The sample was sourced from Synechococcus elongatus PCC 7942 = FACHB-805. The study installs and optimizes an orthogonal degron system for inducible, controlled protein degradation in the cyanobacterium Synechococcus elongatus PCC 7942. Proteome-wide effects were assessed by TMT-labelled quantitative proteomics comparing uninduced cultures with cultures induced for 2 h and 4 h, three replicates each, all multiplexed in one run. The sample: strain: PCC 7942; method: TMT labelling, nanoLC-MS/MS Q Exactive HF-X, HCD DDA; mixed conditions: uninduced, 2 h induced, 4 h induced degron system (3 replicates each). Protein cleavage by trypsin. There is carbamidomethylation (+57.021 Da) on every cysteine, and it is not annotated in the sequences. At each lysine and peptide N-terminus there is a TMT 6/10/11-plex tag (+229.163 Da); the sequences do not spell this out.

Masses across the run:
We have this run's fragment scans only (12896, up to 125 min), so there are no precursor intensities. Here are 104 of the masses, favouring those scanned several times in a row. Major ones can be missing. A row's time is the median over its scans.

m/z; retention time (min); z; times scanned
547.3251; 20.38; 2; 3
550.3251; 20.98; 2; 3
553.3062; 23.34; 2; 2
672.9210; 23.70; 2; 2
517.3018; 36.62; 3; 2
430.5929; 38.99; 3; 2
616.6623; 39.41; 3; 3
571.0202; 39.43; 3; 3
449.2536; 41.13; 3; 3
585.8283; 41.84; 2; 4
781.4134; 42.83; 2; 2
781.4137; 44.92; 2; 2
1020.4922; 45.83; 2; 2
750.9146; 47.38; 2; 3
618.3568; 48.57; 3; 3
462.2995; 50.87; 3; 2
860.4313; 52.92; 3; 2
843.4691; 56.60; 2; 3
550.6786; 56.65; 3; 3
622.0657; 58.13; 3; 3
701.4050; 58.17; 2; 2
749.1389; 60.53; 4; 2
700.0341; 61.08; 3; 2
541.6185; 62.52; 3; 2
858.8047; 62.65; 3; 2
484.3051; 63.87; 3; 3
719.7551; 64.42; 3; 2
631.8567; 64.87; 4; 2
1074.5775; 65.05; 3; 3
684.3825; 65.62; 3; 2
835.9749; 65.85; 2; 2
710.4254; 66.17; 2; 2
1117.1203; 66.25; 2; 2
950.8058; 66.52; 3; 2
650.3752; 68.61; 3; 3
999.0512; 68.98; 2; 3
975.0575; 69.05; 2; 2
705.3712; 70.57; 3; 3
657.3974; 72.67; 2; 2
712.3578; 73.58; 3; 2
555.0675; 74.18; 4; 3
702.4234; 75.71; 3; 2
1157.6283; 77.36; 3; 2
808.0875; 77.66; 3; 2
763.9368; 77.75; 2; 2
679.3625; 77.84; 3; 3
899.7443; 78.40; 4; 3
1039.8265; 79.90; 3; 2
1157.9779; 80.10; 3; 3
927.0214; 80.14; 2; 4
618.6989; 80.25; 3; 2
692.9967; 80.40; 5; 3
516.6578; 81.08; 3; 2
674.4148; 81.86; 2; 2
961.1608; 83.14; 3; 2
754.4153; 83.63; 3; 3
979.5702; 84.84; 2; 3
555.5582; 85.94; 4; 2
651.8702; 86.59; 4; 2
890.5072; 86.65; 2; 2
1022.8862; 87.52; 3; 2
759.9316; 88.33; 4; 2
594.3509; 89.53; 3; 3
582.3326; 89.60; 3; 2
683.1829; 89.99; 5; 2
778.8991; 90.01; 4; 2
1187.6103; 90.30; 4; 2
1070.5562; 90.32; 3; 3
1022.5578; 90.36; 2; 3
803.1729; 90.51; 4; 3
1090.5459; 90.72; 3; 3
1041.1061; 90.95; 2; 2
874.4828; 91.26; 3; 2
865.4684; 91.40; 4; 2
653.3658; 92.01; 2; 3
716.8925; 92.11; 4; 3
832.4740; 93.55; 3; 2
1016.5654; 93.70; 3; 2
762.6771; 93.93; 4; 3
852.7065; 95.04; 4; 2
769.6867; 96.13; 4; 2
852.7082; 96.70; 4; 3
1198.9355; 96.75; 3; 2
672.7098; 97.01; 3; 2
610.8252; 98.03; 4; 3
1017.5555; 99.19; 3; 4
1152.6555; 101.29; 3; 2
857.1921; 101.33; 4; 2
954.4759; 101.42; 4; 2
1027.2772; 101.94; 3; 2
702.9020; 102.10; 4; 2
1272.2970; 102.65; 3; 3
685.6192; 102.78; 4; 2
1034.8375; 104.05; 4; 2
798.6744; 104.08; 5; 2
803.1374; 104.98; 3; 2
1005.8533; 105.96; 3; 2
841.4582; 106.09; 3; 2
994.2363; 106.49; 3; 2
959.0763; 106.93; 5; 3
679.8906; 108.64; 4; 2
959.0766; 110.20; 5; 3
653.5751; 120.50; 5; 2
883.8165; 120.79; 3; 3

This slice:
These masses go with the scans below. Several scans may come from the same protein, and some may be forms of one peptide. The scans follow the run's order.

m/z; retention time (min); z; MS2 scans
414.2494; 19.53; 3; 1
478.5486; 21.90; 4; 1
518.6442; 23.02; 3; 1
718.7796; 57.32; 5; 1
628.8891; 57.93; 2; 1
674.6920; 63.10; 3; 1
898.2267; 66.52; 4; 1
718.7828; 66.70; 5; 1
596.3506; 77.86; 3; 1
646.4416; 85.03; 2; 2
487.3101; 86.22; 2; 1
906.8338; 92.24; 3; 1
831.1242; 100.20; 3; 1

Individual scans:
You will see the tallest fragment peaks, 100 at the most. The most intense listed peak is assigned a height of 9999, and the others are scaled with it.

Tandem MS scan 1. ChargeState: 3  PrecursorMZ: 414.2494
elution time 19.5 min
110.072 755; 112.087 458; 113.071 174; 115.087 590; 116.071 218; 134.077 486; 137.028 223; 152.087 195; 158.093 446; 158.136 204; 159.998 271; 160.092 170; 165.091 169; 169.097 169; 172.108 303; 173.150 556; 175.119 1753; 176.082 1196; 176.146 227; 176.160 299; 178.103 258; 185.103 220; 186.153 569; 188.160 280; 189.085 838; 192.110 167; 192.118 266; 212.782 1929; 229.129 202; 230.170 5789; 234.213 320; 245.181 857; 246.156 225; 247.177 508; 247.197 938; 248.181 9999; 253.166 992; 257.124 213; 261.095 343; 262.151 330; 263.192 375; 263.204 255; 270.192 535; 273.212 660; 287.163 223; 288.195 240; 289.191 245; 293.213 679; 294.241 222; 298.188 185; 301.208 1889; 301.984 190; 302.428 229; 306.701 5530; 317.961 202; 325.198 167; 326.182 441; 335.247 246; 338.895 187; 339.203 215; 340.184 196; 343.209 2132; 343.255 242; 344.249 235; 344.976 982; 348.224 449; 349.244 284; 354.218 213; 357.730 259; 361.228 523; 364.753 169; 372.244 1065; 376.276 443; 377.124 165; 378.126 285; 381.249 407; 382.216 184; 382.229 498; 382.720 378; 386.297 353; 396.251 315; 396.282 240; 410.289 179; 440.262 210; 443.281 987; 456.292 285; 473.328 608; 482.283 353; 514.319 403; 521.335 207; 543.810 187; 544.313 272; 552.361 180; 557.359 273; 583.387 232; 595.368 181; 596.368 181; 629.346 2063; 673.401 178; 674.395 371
Assignment: AAAADLRPAR
P(correct): 99%
Identified fragments: 175.119: y1, 246.156: y2, 343.209: y3, 172.108: y3++, 306.701: y5++, 301.208: b1, 372.244: b2, 443.281: b3, 514.319: b4, 629.346: b5, 158.093: y1-NH3, 229.129: y2-NH3, 325.198: y3-H2O, 326.182: y3-NH3, 482.283: y4-NH3, 595.368: y5-NH3, 298.188: y5-NH3++, 273.212: a1, 344.249: a2, 112.087: imm(R-NH3), 230.170: whole tag

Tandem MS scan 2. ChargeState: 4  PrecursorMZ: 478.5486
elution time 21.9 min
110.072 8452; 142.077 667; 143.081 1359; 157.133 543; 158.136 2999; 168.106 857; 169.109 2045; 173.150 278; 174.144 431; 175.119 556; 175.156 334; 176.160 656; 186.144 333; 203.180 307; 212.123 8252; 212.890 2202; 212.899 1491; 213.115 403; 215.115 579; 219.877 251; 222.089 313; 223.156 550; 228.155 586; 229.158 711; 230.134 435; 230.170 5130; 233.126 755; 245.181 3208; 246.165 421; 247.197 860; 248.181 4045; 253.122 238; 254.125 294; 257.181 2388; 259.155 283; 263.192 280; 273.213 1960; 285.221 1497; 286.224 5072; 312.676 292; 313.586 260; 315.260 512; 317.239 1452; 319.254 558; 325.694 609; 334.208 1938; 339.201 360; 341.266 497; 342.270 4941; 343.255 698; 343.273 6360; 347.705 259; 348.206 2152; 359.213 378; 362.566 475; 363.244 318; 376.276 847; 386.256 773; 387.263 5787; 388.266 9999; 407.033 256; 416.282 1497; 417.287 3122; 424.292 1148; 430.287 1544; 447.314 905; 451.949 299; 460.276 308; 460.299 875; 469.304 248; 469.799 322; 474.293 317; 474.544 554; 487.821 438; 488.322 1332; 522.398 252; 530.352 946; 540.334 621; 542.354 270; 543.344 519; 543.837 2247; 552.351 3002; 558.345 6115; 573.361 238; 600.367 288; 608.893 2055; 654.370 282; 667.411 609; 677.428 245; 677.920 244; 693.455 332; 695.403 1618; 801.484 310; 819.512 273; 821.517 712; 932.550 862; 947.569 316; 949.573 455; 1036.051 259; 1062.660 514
Assignment: LSQHLQQNKK
P(correct): 99%
Identified fragments: 376.276: y1, 245.181: y2+++, 424.292: y3++, 488.322: y4++, 552.351: y5++, 608.893: y6++, 677.428: y7++, 451.949: y7+++, 343.255: b1, 430.287: b2, 558.345: b3, 695.403: b4, 348.206: b4++, 543.837: y5-NH3++, 540.334: b3-H2O, 339.201: b4-H2O++, 315.260: a1, 530.352: a3, 667.411: a4, 474.293: p-NH3++++, 600.367: internal-QNK, 110.072: imm(H), 230.170: whole tag, 474.544: p-NH3++++ isotope

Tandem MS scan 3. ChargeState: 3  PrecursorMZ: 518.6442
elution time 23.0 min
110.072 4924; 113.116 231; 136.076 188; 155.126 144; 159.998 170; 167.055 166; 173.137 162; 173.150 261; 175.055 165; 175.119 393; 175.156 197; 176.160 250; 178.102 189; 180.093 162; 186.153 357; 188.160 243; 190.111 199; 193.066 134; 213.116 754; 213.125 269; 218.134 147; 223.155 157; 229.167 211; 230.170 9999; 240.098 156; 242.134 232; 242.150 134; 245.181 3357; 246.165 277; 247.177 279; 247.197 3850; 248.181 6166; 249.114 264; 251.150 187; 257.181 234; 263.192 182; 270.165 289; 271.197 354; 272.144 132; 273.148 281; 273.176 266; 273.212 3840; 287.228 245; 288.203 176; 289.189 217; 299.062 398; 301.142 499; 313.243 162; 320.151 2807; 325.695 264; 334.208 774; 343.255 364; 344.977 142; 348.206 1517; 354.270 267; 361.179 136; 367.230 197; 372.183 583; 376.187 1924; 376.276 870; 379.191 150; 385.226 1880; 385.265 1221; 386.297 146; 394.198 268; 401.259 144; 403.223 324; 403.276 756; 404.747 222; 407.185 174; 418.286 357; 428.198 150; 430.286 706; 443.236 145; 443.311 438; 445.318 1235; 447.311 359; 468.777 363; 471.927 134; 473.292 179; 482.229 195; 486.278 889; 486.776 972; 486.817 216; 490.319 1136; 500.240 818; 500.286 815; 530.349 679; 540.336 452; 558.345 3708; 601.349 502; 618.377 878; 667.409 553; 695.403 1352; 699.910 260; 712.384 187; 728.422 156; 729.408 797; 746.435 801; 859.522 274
Compared with scan 2, this peptide measures about 357.25 Da lighter. Shared peaks include that scan's b1, b2, b3, b4, b4++ and y1.
Assignment: LSQHLQQNK
P(correct): 99%
Identified fragments: 376.276: y1, 490.319: y2, 618.377: y3, 746.435: y4, 859.522: y5, 343.255: b1, 430.286: b2, 558.345: b3, 695.403: b4, 348.206: b4++, 404.747: b5++, 468.777: b6++, 473.292: y2-NH3, 601.349: y3-NH3, 728.422: y4-H2O, 729.408: y4-NH3, 540.336: b3-H2O, 530.349: a3, 667.409: a4, 110.072: imm(H), 230.170: whole tag

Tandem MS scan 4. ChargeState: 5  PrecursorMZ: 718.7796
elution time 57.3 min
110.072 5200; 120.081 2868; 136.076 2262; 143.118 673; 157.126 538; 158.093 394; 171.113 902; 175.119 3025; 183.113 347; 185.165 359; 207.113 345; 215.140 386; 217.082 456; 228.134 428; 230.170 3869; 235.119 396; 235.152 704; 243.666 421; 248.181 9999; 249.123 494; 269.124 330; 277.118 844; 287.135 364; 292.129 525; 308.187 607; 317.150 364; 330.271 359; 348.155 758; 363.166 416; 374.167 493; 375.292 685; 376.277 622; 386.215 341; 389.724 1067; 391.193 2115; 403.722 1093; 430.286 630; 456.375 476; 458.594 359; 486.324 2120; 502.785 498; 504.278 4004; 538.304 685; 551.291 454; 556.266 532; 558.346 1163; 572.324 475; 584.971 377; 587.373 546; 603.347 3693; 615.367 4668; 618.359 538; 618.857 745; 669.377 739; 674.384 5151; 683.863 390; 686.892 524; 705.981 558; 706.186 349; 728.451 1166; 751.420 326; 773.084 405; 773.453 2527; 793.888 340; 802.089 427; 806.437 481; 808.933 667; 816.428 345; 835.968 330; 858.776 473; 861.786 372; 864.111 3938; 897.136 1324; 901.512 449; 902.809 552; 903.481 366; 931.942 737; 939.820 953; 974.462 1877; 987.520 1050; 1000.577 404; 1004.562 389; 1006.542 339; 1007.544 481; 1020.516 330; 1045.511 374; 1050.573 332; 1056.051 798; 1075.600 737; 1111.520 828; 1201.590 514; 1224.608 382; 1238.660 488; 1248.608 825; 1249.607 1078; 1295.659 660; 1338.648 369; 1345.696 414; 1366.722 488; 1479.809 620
Assignment: QKEIFEAYQIHPTDTGSADVQVAVLSER
P(correct): 40%
Close rivals: KQEIFEAYQIHPTDTGSADVQVAVLSER (30%); something unlisted (30%)
Identified fragments, taking the likeliest candidate: 175.119: y1, 391.193: y3, 504.278: y4, 603.347: y5, 674.384: y6, 773.453: y7, 901.512: y8, 1000.577: y9, 773.084: b16+++, 802.089: b17+++, 1295.659: b19++, 864.111: b19+++, 897.136: b20+++, 939.820: b21+++, 158.093: y1-NH3, 287.135: y2-NH3, 374.167: y3-NH3, 348.155: internal-FEA, 363.166: internal-AYQ, 110.072: imm(H), 120.081: imm(F), 136.076: imm(Y), 230.170: whole tag

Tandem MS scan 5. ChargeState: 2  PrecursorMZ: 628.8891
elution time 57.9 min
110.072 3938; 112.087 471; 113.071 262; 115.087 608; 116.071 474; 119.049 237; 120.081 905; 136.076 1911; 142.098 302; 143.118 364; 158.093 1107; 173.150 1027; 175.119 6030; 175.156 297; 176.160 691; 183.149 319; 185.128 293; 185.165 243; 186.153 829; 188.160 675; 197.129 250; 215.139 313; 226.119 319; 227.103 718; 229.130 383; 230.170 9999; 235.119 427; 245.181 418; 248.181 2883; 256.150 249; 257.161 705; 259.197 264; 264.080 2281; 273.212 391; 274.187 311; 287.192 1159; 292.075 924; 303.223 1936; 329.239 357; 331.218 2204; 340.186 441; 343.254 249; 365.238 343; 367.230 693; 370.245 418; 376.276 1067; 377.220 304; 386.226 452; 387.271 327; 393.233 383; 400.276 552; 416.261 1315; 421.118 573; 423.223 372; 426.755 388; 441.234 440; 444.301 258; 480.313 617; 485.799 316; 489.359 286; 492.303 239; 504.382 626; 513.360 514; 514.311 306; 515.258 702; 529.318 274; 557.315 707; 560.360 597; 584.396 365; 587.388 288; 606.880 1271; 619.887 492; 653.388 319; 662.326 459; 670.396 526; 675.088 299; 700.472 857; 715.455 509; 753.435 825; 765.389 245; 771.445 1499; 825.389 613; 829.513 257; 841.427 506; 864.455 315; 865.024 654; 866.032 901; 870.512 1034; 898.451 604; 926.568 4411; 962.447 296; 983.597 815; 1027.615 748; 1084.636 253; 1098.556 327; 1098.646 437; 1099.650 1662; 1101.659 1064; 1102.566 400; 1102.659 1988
Assignment: TPELTVLVR
P(correct): 99%
Identified fragments: 175.119: y1, 274.187: y2, 387.271: y3, 587.388: y5, 700.472: y6, 829.513: y7, 926.568: y8, 331.218: b1, 557.315: b3, 670.396: b4, 771.445: b5, 870.512: b6, 983.597: b7, 158.093: y1-NH3, 257.161: y2-NH3, 370.245: y3-NH3, 753.435: b5-H2O, 303.223: a1, 400.276: a2, 529.318: a3, 619.887: p-H2O++, 340.186: internal-PEL, 441.234: internal-PELT, 653.388: internal-PELTVL, 112.087: imm(R-NH3), 230.170: whole tag
Probably mixed in: YVSFDGLAR (2+), giving 416.261: y4, 492.303: b2, 765.389: y7, 841.427: b5, 864.455: y8, 898.451: b6

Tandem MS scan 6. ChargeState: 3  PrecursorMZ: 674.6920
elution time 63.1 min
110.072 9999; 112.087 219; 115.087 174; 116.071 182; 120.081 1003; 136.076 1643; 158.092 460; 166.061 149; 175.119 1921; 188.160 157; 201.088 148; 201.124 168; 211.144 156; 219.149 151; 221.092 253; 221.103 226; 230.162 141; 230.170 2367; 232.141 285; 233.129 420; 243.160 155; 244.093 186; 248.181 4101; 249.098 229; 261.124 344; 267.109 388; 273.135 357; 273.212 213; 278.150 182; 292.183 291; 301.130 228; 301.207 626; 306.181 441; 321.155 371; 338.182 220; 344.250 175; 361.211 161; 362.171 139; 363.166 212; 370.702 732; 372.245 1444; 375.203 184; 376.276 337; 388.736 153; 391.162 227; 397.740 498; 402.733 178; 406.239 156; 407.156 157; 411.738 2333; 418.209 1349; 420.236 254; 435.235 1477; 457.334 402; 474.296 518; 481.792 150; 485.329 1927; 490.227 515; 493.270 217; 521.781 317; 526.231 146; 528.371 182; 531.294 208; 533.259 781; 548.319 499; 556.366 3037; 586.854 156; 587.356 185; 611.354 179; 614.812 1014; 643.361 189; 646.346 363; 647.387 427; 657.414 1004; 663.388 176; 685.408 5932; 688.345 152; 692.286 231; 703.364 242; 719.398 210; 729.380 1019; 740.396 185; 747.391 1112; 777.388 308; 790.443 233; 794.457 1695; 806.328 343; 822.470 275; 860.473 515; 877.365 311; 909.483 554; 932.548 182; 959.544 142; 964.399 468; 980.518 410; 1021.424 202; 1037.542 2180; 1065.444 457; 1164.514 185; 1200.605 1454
Assignment: AAIAEHYGADFVIPYR
P(correct): 99%
Identified fragments: 175.119: y1, 338.182: y2, 435.235: y3, 548.319: y4, 647.387: y5, 794.457: y6, 909.483: y7, 980.518: y8, 1037.542: y9, 1200.605: y10, 301.207: b1, 372.245: b2, 485.329: b3, 556.366: b4, 685.408: b5, 822.470: b6, 411.738: b6++, 493.270: b7++, 521.781: b8++, 614.812: b10++, 688.345: b11++, 158.092: y1-NH3, 321.155: y2-NH3, 418.209: y3-NH3, 531.294: y4-NH3, 402.733: b6-H2O++, 273.212: a1, 344.250: a2, 457.334: a3, 528.371: a4, 657.414: a5, 201.088: internal-AE, 211.144: internal-IP, 221.092: internal-YG, 233.129: internal-PY-CO, 244.093: internal-GAD, 249.098: internal-EH-H2O, 261.124: internal-PY, 267.109: internal-EH, 273.135: internal-HY-CO, 301.130: internal-HY, 362.171: internal-DFV, 391.162: internal-GADF, 407.156: internal-YGAD, 110.072: imm(H), 112.087: imm(R-NH3), 120.081: imm(F), 136.076: imm(Y), 230.170: whole tag
Probably mixed in: GMDITIVTSANSDEEGR (3+), giving 232.141: y2, 490.227: y4, 533.259: b3, 646.346: b4, 692.286: y6, 747.391: b5, 806.328: y7, 860.473: b6, 877.365: y8, 959.544: b7, 964.399: y9, 1065.444: y10, 1164.514: y11

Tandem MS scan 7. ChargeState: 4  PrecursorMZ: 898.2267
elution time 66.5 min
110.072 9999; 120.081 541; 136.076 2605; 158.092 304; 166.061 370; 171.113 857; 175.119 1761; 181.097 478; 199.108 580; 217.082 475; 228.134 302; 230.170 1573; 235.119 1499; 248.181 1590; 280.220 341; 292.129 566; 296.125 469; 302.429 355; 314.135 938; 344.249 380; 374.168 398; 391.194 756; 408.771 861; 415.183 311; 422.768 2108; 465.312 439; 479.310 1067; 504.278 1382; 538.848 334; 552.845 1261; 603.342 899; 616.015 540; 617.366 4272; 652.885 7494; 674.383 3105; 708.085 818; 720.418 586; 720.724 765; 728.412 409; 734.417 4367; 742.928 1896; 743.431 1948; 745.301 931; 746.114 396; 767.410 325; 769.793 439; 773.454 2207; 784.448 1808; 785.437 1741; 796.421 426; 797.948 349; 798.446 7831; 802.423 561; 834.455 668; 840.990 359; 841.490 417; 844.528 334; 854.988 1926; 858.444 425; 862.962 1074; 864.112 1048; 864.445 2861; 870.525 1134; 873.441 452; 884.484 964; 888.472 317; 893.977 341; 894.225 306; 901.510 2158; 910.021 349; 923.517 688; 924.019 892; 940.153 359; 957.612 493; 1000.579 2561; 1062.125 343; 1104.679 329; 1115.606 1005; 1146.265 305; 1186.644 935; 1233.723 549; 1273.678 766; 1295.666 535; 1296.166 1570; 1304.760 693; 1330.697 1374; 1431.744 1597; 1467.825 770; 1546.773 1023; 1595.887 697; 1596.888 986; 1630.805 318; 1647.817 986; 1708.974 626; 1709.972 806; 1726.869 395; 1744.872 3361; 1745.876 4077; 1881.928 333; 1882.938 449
Assignment: KQEIFEAYQIHPTDTGSADVQVAVLSER
P(correct): 99%
Identified fragments: 175.119: y1, 391.194: y3, 504.278: y4, 603.342: y5, 674.383: y6, 773.454: y7, 901.510: y8, 1000.579: y9, 1115.606: y10, 1186.644: y11, 1273.678: y12, 1330.697: y13, 1431.744: y14, 1546.773: y15, 1647.817: y16, 1744.872: y17, 1881.928: y18, 844.528: b3, 422.768: b3++, 957.612: b4, 479.310: b4++, 1104.679: b5, 552.845: b5++, 1233.723: b6, 617.366: b6++, 1304.760: b7, 652.885: b7++, 1467.825: b8, 734.417: b8++, 1595.887: b9, 798.446: b9++, 1708.974: b10, 854.988: b10++, 923.517: b11++, 616.015: b11+++, 1295.666: b19++, 864.112: b19+++, 158.092: y1-NH3, 374.168: y3-NH3, 884.484: y8-NH3, 1630.805: y16-NH3, 1726.869: y17-H2O, 893.977: p-NH3++++, 171.113: internal-VA, 181.097: internal-PT-H2O, 199.108: internal-PT, 217.082: internal-TD, 228.134: internal-VQ, 235.119: internal-HP, 292.129: internal-YQ, 296.125: internal-PTD-H2O, 314.135: internal-PTD, 415.183: internal-PTDT, 110.072: imm(H), 120.081: imm(F), 136.076: imm(Y), 230.170: whole tag, 864.445: b19+++ isotope, 894.225: p-NH3++++ isotope, 924.019: b11++ isotope, 1296.166: b19++ isotope, 1596.888: b9 isotope, 1709.972: b10 isotope, 1745.876: y17 isotope, 1882.938: y18 isotope

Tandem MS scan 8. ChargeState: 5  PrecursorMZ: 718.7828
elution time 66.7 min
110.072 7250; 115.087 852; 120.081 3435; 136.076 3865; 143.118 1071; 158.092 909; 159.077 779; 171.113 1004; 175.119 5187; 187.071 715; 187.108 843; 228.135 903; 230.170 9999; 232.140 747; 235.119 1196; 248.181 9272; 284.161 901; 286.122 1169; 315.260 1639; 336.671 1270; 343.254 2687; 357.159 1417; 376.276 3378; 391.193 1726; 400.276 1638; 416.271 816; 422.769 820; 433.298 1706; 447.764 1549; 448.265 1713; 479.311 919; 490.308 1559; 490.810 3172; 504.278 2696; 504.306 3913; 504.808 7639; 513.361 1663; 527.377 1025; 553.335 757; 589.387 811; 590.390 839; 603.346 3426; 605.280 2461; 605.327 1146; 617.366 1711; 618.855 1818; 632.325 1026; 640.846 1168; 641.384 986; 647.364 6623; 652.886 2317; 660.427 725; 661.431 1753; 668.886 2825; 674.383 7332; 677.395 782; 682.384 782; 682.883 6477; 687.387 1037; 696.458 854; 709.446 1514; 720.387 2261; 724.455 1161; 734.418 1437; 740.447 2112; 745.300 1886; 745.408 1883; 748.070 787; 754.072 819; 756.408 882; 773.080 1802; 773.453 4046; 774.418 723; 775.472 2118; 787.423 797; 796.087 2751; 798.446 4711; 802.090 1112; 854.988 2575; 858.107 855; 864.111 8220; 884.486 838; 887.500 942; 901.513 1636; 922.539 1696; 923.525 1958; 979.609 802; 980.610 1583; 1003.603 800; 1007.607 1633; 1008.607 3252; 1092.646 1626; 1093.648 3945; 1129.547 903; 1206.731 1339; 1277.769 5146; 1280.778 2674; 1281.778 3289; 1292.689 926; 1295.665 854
Same neutral mass as scan 7, in a different charge state and at about the same time. Shared peaks include that scan's b19+++, y1, y3, y4, y5, y6, y7 and y8.
Assignment: KQEIFEAYQIHPTDTGSADVQVAVLSER
P(correct): 99%
Identified fragments: 175.119: y1, 391.193: y3, 504.278: y4, 603.346: y5, 674.383: y6, 773.453: y7, 901.513: y8, 422.769: b3++, 479.311: b4++, 617.366: b6++, 652.886: b7++, 734.418: b8++, 798.446: b9++, 854.988: b10++, 923.525: b11++, 720.387: b14+++, 754.072: b15+++, 773.080: b16+++, 802.090: b17+++, 1295.665: b19++, 864.111: b19+++, 158.092: y1-NH3, 884.486: y8-NH3, 110.072: imm(H), 120.081: imm(F), 136.076: imm(Y), 230.170: whole tag

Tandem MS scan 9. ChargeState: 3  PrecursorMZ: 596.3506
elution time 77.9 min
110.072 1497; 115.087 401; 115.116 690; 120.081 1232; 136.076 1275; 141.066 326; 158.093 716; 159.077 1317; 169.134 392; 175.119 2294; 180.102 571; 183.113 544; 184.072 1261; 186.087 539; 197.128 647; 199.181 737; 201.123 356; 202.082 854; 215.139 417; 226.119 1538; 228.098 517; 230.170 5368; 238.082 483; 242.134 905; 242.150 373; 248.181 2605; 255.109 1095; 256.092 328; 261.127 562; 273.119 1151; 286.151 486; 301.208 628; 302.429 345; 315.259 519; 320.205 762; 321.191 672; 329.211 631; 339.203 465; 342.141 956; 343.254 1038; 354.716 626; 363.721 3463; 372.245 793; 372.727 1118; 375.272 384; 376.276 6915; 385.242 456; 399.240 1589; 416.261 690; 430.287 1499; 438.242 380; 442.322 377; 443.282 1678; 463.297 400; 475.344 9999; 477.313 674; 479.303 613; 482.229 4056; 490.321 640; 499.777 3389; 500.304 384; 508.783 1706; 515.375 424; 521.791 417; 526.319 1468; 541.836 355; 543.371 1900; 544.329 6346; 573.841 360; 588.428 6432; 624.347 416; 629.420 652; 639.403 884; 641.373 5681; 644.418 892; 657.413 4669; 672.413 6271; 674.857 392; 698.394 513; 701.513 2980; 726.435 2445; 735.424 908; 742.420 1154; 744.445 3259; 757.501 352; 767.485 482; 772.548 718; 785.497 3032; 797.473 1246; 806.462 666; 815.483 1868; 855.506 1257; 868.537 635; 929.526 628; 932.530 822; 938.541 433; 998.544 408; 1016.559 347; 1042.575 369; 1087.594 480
Assignment: ISLELM[+15.9949]LTPQLQR
P(correct): 99%
Identified fragments: 175.119: y1, 416.261: y3, 641.373: y5, 321.191: y5++, 742.420: y6, 855.506: y7, 343.254: b1, 430.287: b2, 543.371: b3, 672.413: b4, 785.497: b5, 932.530: b6, 158.093: y1-NH3, 286.151: y2-NH3, 399.240: y3-NH3, 624.347: y5-NH3, 938.541: y8-CH4SO, 767.485: b5-H2O, 868.537: b6-CH4SO, 315.259: a1, 515.375: a3, 644.418: a4, 757.501: a5, 339.203: internal-PQL, 230.170: whole tag
Probably mixed in: AAATISANSALIVK (3+), giving 372.245: b2, 376.276: y1, 443.282: b3, 475.344: y2, 544.329: b4, 588.428: y3, 657.413: b5, 701.513: y4, 744.445: b6, 772.548: y5, 815.483: b7, 929.526: b8, 1016.559: b9, 1087.594: b10

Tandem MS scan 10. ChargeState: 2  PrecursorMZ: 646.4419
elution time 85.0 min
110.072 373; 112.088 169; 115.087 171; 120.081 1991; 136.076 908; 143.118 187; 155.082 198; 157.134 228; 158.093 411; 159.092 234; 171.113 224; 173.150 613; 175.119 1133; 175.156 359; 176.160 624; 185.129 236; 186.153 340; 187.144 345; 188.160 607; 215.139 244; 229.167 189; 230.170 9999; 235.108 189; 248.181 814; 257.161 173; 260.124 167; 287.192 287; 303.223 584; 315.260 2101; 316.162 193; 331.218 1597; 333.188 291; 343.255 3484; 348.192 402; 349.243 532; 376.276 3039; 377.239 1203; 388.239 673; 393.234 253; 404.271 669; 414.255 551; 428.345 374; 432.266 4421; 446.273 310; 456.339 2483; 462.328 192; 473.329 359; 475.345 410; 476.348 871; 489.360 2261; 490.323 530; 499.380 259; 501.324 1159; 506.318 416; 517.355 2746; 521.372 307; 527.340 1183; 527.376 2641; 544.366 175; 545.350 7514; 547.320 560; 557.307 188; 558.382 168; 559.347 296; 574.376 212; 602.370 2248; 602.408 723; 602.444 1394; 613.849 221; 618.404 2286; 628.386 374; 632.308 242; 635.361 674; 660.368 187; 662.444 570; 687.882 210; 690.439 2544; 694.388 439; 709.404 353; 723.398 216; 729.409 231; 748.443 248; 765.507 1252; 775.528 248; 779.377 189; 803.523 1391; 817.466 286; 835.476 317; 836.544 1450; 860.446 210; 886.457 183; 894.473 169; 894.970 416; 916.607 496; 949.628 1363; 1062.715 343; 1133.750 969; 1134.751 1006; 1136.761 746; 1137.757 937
Assignment: LLAYILK
P(correct): 98%
Identified fragments: 376.276: y1, 489.360: y2, 602.444: y3, 765.507: y4, 836.544: y5, 949.628: y6, 343.255: b1, 456.339: b2, 527.376: b3, 690.439: b4, 803.523: b5, 916.607: b6, 315.260: a1, 428.345: a2, 499.380: a3, 662.444: a4, 775.528: a5, 348.192: internal-LAY, 136.076: imm(Y), 230.170: whole tag

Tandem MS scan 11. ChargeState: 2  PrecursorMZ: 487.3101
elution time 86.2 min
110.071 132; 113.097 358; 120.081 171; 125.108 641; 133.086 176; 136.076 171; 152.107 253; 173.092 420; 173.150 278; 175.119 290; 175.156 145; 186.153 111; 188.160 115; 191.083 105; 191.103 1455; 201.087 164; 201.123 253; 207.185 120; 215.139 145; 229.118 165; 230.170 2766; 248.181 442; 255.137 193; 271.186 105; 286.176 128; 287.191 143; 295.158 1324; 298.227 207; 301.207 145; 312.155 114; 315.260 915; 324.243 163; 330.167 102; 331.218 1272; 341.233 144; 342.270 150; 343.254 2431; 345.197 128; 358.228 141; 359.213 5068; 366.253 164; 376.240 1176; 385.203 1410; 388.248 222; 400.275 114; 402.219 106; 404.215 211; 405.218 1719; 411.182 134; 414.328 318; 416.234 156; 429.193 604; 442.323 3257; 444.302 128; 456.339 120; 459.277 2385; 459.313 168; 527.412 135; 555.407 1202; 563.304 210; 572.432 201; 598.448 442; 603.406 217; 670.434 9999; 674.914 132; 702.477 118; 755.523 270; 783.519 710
Assignment: IVIDLTA
P(correct): 95%
Identified fragments: 191.103: y2, 343.254: b1, 442.323: b2, 555.407: b3, 670.434: b4, 783.519: b5, 173.092: y2-H2O, 286.176: y3-H2O, 315.260: a1, 414.328: a2, 527.412: a3, 755.523: a5, 201.123: internal-ID-CO, 215.139: internal-LT, 229.118: internal-ID, 312.155: internal-DLT-H2O, 330.167: internal-DLT, 230.170: whole tag

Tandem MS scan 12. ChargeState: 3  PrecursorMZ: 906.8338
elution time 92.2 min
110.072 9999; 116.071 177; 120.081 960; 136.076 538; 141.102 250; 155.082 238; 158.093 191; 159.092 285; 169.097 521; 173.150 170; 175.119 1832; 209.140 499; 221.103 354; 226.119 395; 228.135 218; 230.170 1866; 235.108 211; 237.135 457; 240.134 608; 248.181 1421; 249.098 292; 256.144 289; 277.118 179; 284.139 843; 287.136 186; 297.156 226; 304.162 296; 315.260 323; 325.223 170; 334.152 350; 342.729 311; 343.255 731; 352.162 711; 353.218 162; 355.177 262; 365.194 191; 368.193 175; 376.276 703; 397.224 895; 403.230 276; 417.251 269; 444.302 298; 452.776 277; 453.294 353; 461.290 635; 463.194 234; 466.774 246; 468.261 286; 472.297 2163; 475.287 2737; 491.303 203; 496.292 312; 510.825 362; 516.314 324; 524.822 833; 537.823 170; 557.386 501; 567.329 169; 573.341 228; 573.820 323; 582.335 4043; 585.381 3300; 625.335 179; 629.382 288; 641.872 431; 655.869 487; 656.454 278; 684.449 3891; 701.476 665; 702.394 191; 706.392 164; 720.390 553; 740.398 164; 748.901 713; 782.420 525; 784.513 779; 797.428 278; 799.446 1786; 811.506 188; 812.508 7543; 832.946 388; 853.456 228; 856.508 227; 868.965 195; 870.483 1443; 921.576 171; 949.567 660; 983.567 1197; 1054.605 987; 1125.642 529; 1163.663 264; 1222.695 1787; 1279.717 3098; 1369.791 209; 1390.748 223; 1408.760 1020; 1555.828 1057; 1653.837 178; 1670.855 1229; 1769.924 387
Assignment: IEIVQHVDFEGPAAIAPWLVER
P(correct): 99%
Identified fragments: 175.119: y1, 304.162: y2, 403.230: y3, 516.314: y4, 702.394: y5, 799.446: y6, 870.483: y7, 983.567: y8, 1054.605: y9, 1125.642: y10, 1222.695: y11, 1279.717: y12, 1408.760: y13, 1555.828: y14, 1670.855: y15, 1769.924: y16, 343.255: b1, 472.297: b2, 585.381: b3, 684.449: b4, 812.508: b5, 949.567: b6, 475.287: b6++, 524.822: b7++, 1163.663: b8, 582.335: b8++, 655.869: b9++, 720.390: b10++, 748.901: b11++, 797.428: b12++, 832.946: b13++, 158.093: y1-NH3, 287.136: y2-NH3, 782.420: y6-NH3, 853.456: y7-NH3, 1390.748: y13-H2O, 1653.837: y15-NH3, 466.774: b6-NH3++, 573.820: b8-NH3++, 315.260: a1, 444.302: a2, 557.386: a3, 656.454: a4, 784.513: a5, 921.576: a6, 141.102: internal-PA-CO, 155.082: internal-GP, 169.097: internal-PA, 209.140: internal-HV-CO, 226.119: internal-GPA, 228.135: internal-VQ, 237.135: internal-HV, 240.134: internal-PAA, 256.144: internal-PW-CO, 277.118: internal-FE, 284.139: internal-PW, 297.156: internal-GPAA, 352.162: internal-HVD, 353.218: internal-PAAI, 355.177: internal-APW, 365.194: internal-VQH, 397.224: internal-PWL, 468.261: internal-IAPW, 496.292: internal-PWLV, 625.335: internal-PWLVE, 110.072: imm(H), 120.081: imm(F), 159.092: imm(W), 230.170: whole tag

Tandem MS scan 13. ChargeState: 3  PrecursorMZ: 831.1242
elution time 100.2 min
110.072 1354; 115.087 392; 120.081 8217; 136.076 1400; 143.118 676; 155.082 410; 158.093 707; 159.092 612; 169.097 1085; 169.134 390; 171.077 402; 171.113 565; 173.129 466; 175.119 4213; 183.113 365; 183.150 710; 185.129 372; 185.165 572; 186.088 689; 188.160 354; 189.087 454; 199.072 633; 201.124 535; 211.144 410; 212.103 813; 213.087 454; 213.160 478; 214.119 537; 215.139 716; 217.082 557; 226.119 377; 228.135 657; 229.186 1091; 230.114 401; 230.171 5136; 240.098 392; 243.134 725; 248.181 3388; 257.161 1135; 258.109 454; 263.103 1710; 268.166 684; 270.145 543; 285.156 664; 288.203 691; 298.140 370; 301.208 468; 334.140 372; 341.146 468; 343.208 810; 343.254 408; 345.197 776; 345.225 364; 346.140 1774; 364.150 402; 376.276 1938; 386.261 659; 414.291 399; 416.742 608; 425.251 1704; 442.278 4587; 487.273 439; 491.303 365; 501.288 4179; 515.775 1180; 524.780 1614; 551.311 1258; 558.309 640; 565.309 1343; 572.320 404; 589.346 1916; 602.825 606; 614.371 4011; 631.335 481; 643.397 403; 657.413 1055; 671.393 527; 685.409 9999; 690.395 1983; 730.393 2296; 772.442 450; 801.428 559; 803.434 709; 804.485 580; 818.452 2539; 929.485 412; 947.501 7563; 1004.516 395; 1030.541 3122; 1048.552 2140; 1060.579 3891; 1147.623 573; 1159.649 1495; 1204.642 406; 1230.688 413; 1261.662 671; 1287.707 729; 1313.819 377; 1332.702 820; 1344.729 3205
Assignment: GVDLAFDTVGGAVLEQTFPAVR
P(correct): 99%
Identified fragments: 175.119: y1, 345.225: y3, 442.278: y4, 589.346: y5, 690.395: y6, 818.452: y7, 1060.579: y9, 1159.649: y10, 1230.688: y11, 1287.707: y12, 1344.729: y13, 386.261: b2, 501.288: b3, 614.371: b4, 685.409: b5, 947.501: b7, 1048.552: b8, 1147.623: b9, 1204.642: b10, 1261.662: b11, 1332.702: b12, 158.093: y1-NH3, 257.161: y2-NH3, 425.251: y4-NH3, 572.320: y5-NH3, 801.428: y7-NH3, 929.485: b7-H2O, 1030.541: b8-H2O, 657.413: a5, 143.118: internal-AV-CO, 169.097: internal-PA, 171.113: internal-AV, 173.129: internal-TV-CO, 183.113: internal-TV-H2O, 185.129: internal-LA, 185.165: internal-VL-CO, 186.088: internal-GGA, 189.087: internal-DT-CO, 199.072: internal-DT-H2O, 201.124: internal-TV, 212.103: internal-QT-H2O, 213.160: internal-VL, 214.119: internal-VGG, 215.139: internal-LE-CO, 217.082: internal-DT, 228.135: internal-GAV, 230.114: internal-QT, 240.098: internal-EQ-H2O, 243.134: internal-LE, 258.109: internal-EQ, 263.103: internal-FD, 268.166: internal-PAV, 285.156: internal-VGGA, 334.140: internal-AFD, 346.140: internal-FDT-H2O, 364.150: internal-FDT, 120.081: imm(F), 230.171: whole tag

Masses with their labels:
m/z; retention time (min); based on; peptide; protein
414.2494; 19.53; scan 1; AAAADLRPAR; Probable amidotransferase (Q31N03)
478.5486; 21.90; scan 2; LSQHLQQNKK; rpsO
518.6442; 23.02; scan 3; LSQHLQQNK; rpsO
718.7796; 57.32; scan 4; QKEIFEAYQIHPTDTGSADVQVAVLSER (only a guess); -
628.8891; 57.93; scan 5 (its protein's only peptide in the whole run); TPELTVLVR; Probable proteinase (Q31MR7) (rests on one peptide)
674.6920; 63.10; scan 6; AAIAEHYGADFVIPYR; Zinc-binding oxidoreductase (Q31RS1)
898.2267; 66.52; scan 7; KQEIFEAYQIHPTDTGSADVQVAVLSER; rpsO
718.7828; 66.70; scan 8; KQEIFEAYQIHPTDTGSADVQVAVLSER; rpsO
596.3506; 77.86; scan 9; ISLELM[+15.9949]LTPQLQR; Zinc-binding oxidoreductase (Q31RS1)
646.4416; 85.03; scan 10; LLAYILK; rpsO
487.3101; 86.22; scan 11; IVIDLTA; Zinc-binding oxidoreductase (Q31RS1)
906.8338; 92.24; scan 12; IEIVQHVDFEGPAAIAPWLVER; Probable amidotransferase (Q31N03)
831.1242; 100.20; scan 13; GVDLAFDTVGGAVLEQTFPAVR; Zinc-binding oxidoreductase (Q31RS1)

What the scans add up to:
- Scans 1 and 12: 2 peptides of Probable amidotransferase (Synpcc7942_1536, Q31N03). These scans cover residues 3-24 and 186-195 of its 226 residues.
- Scans 2, 3, 7, 8 and 10: 4 peptides of Small ribosomal subunit protein uS15 (rpsO, Q31KU0). These scans cover residues 8-35, 39-48 and 66-72 of its 89 residues.
- Scans 6, 9, 11 and 13: 4 peptides of Zinc-binding oxidoreductase (Synpcc7942_0216, Q31RS1). These scans cover residues 188-203, 219-240, 267-279 and 332-338 of its 338 residues.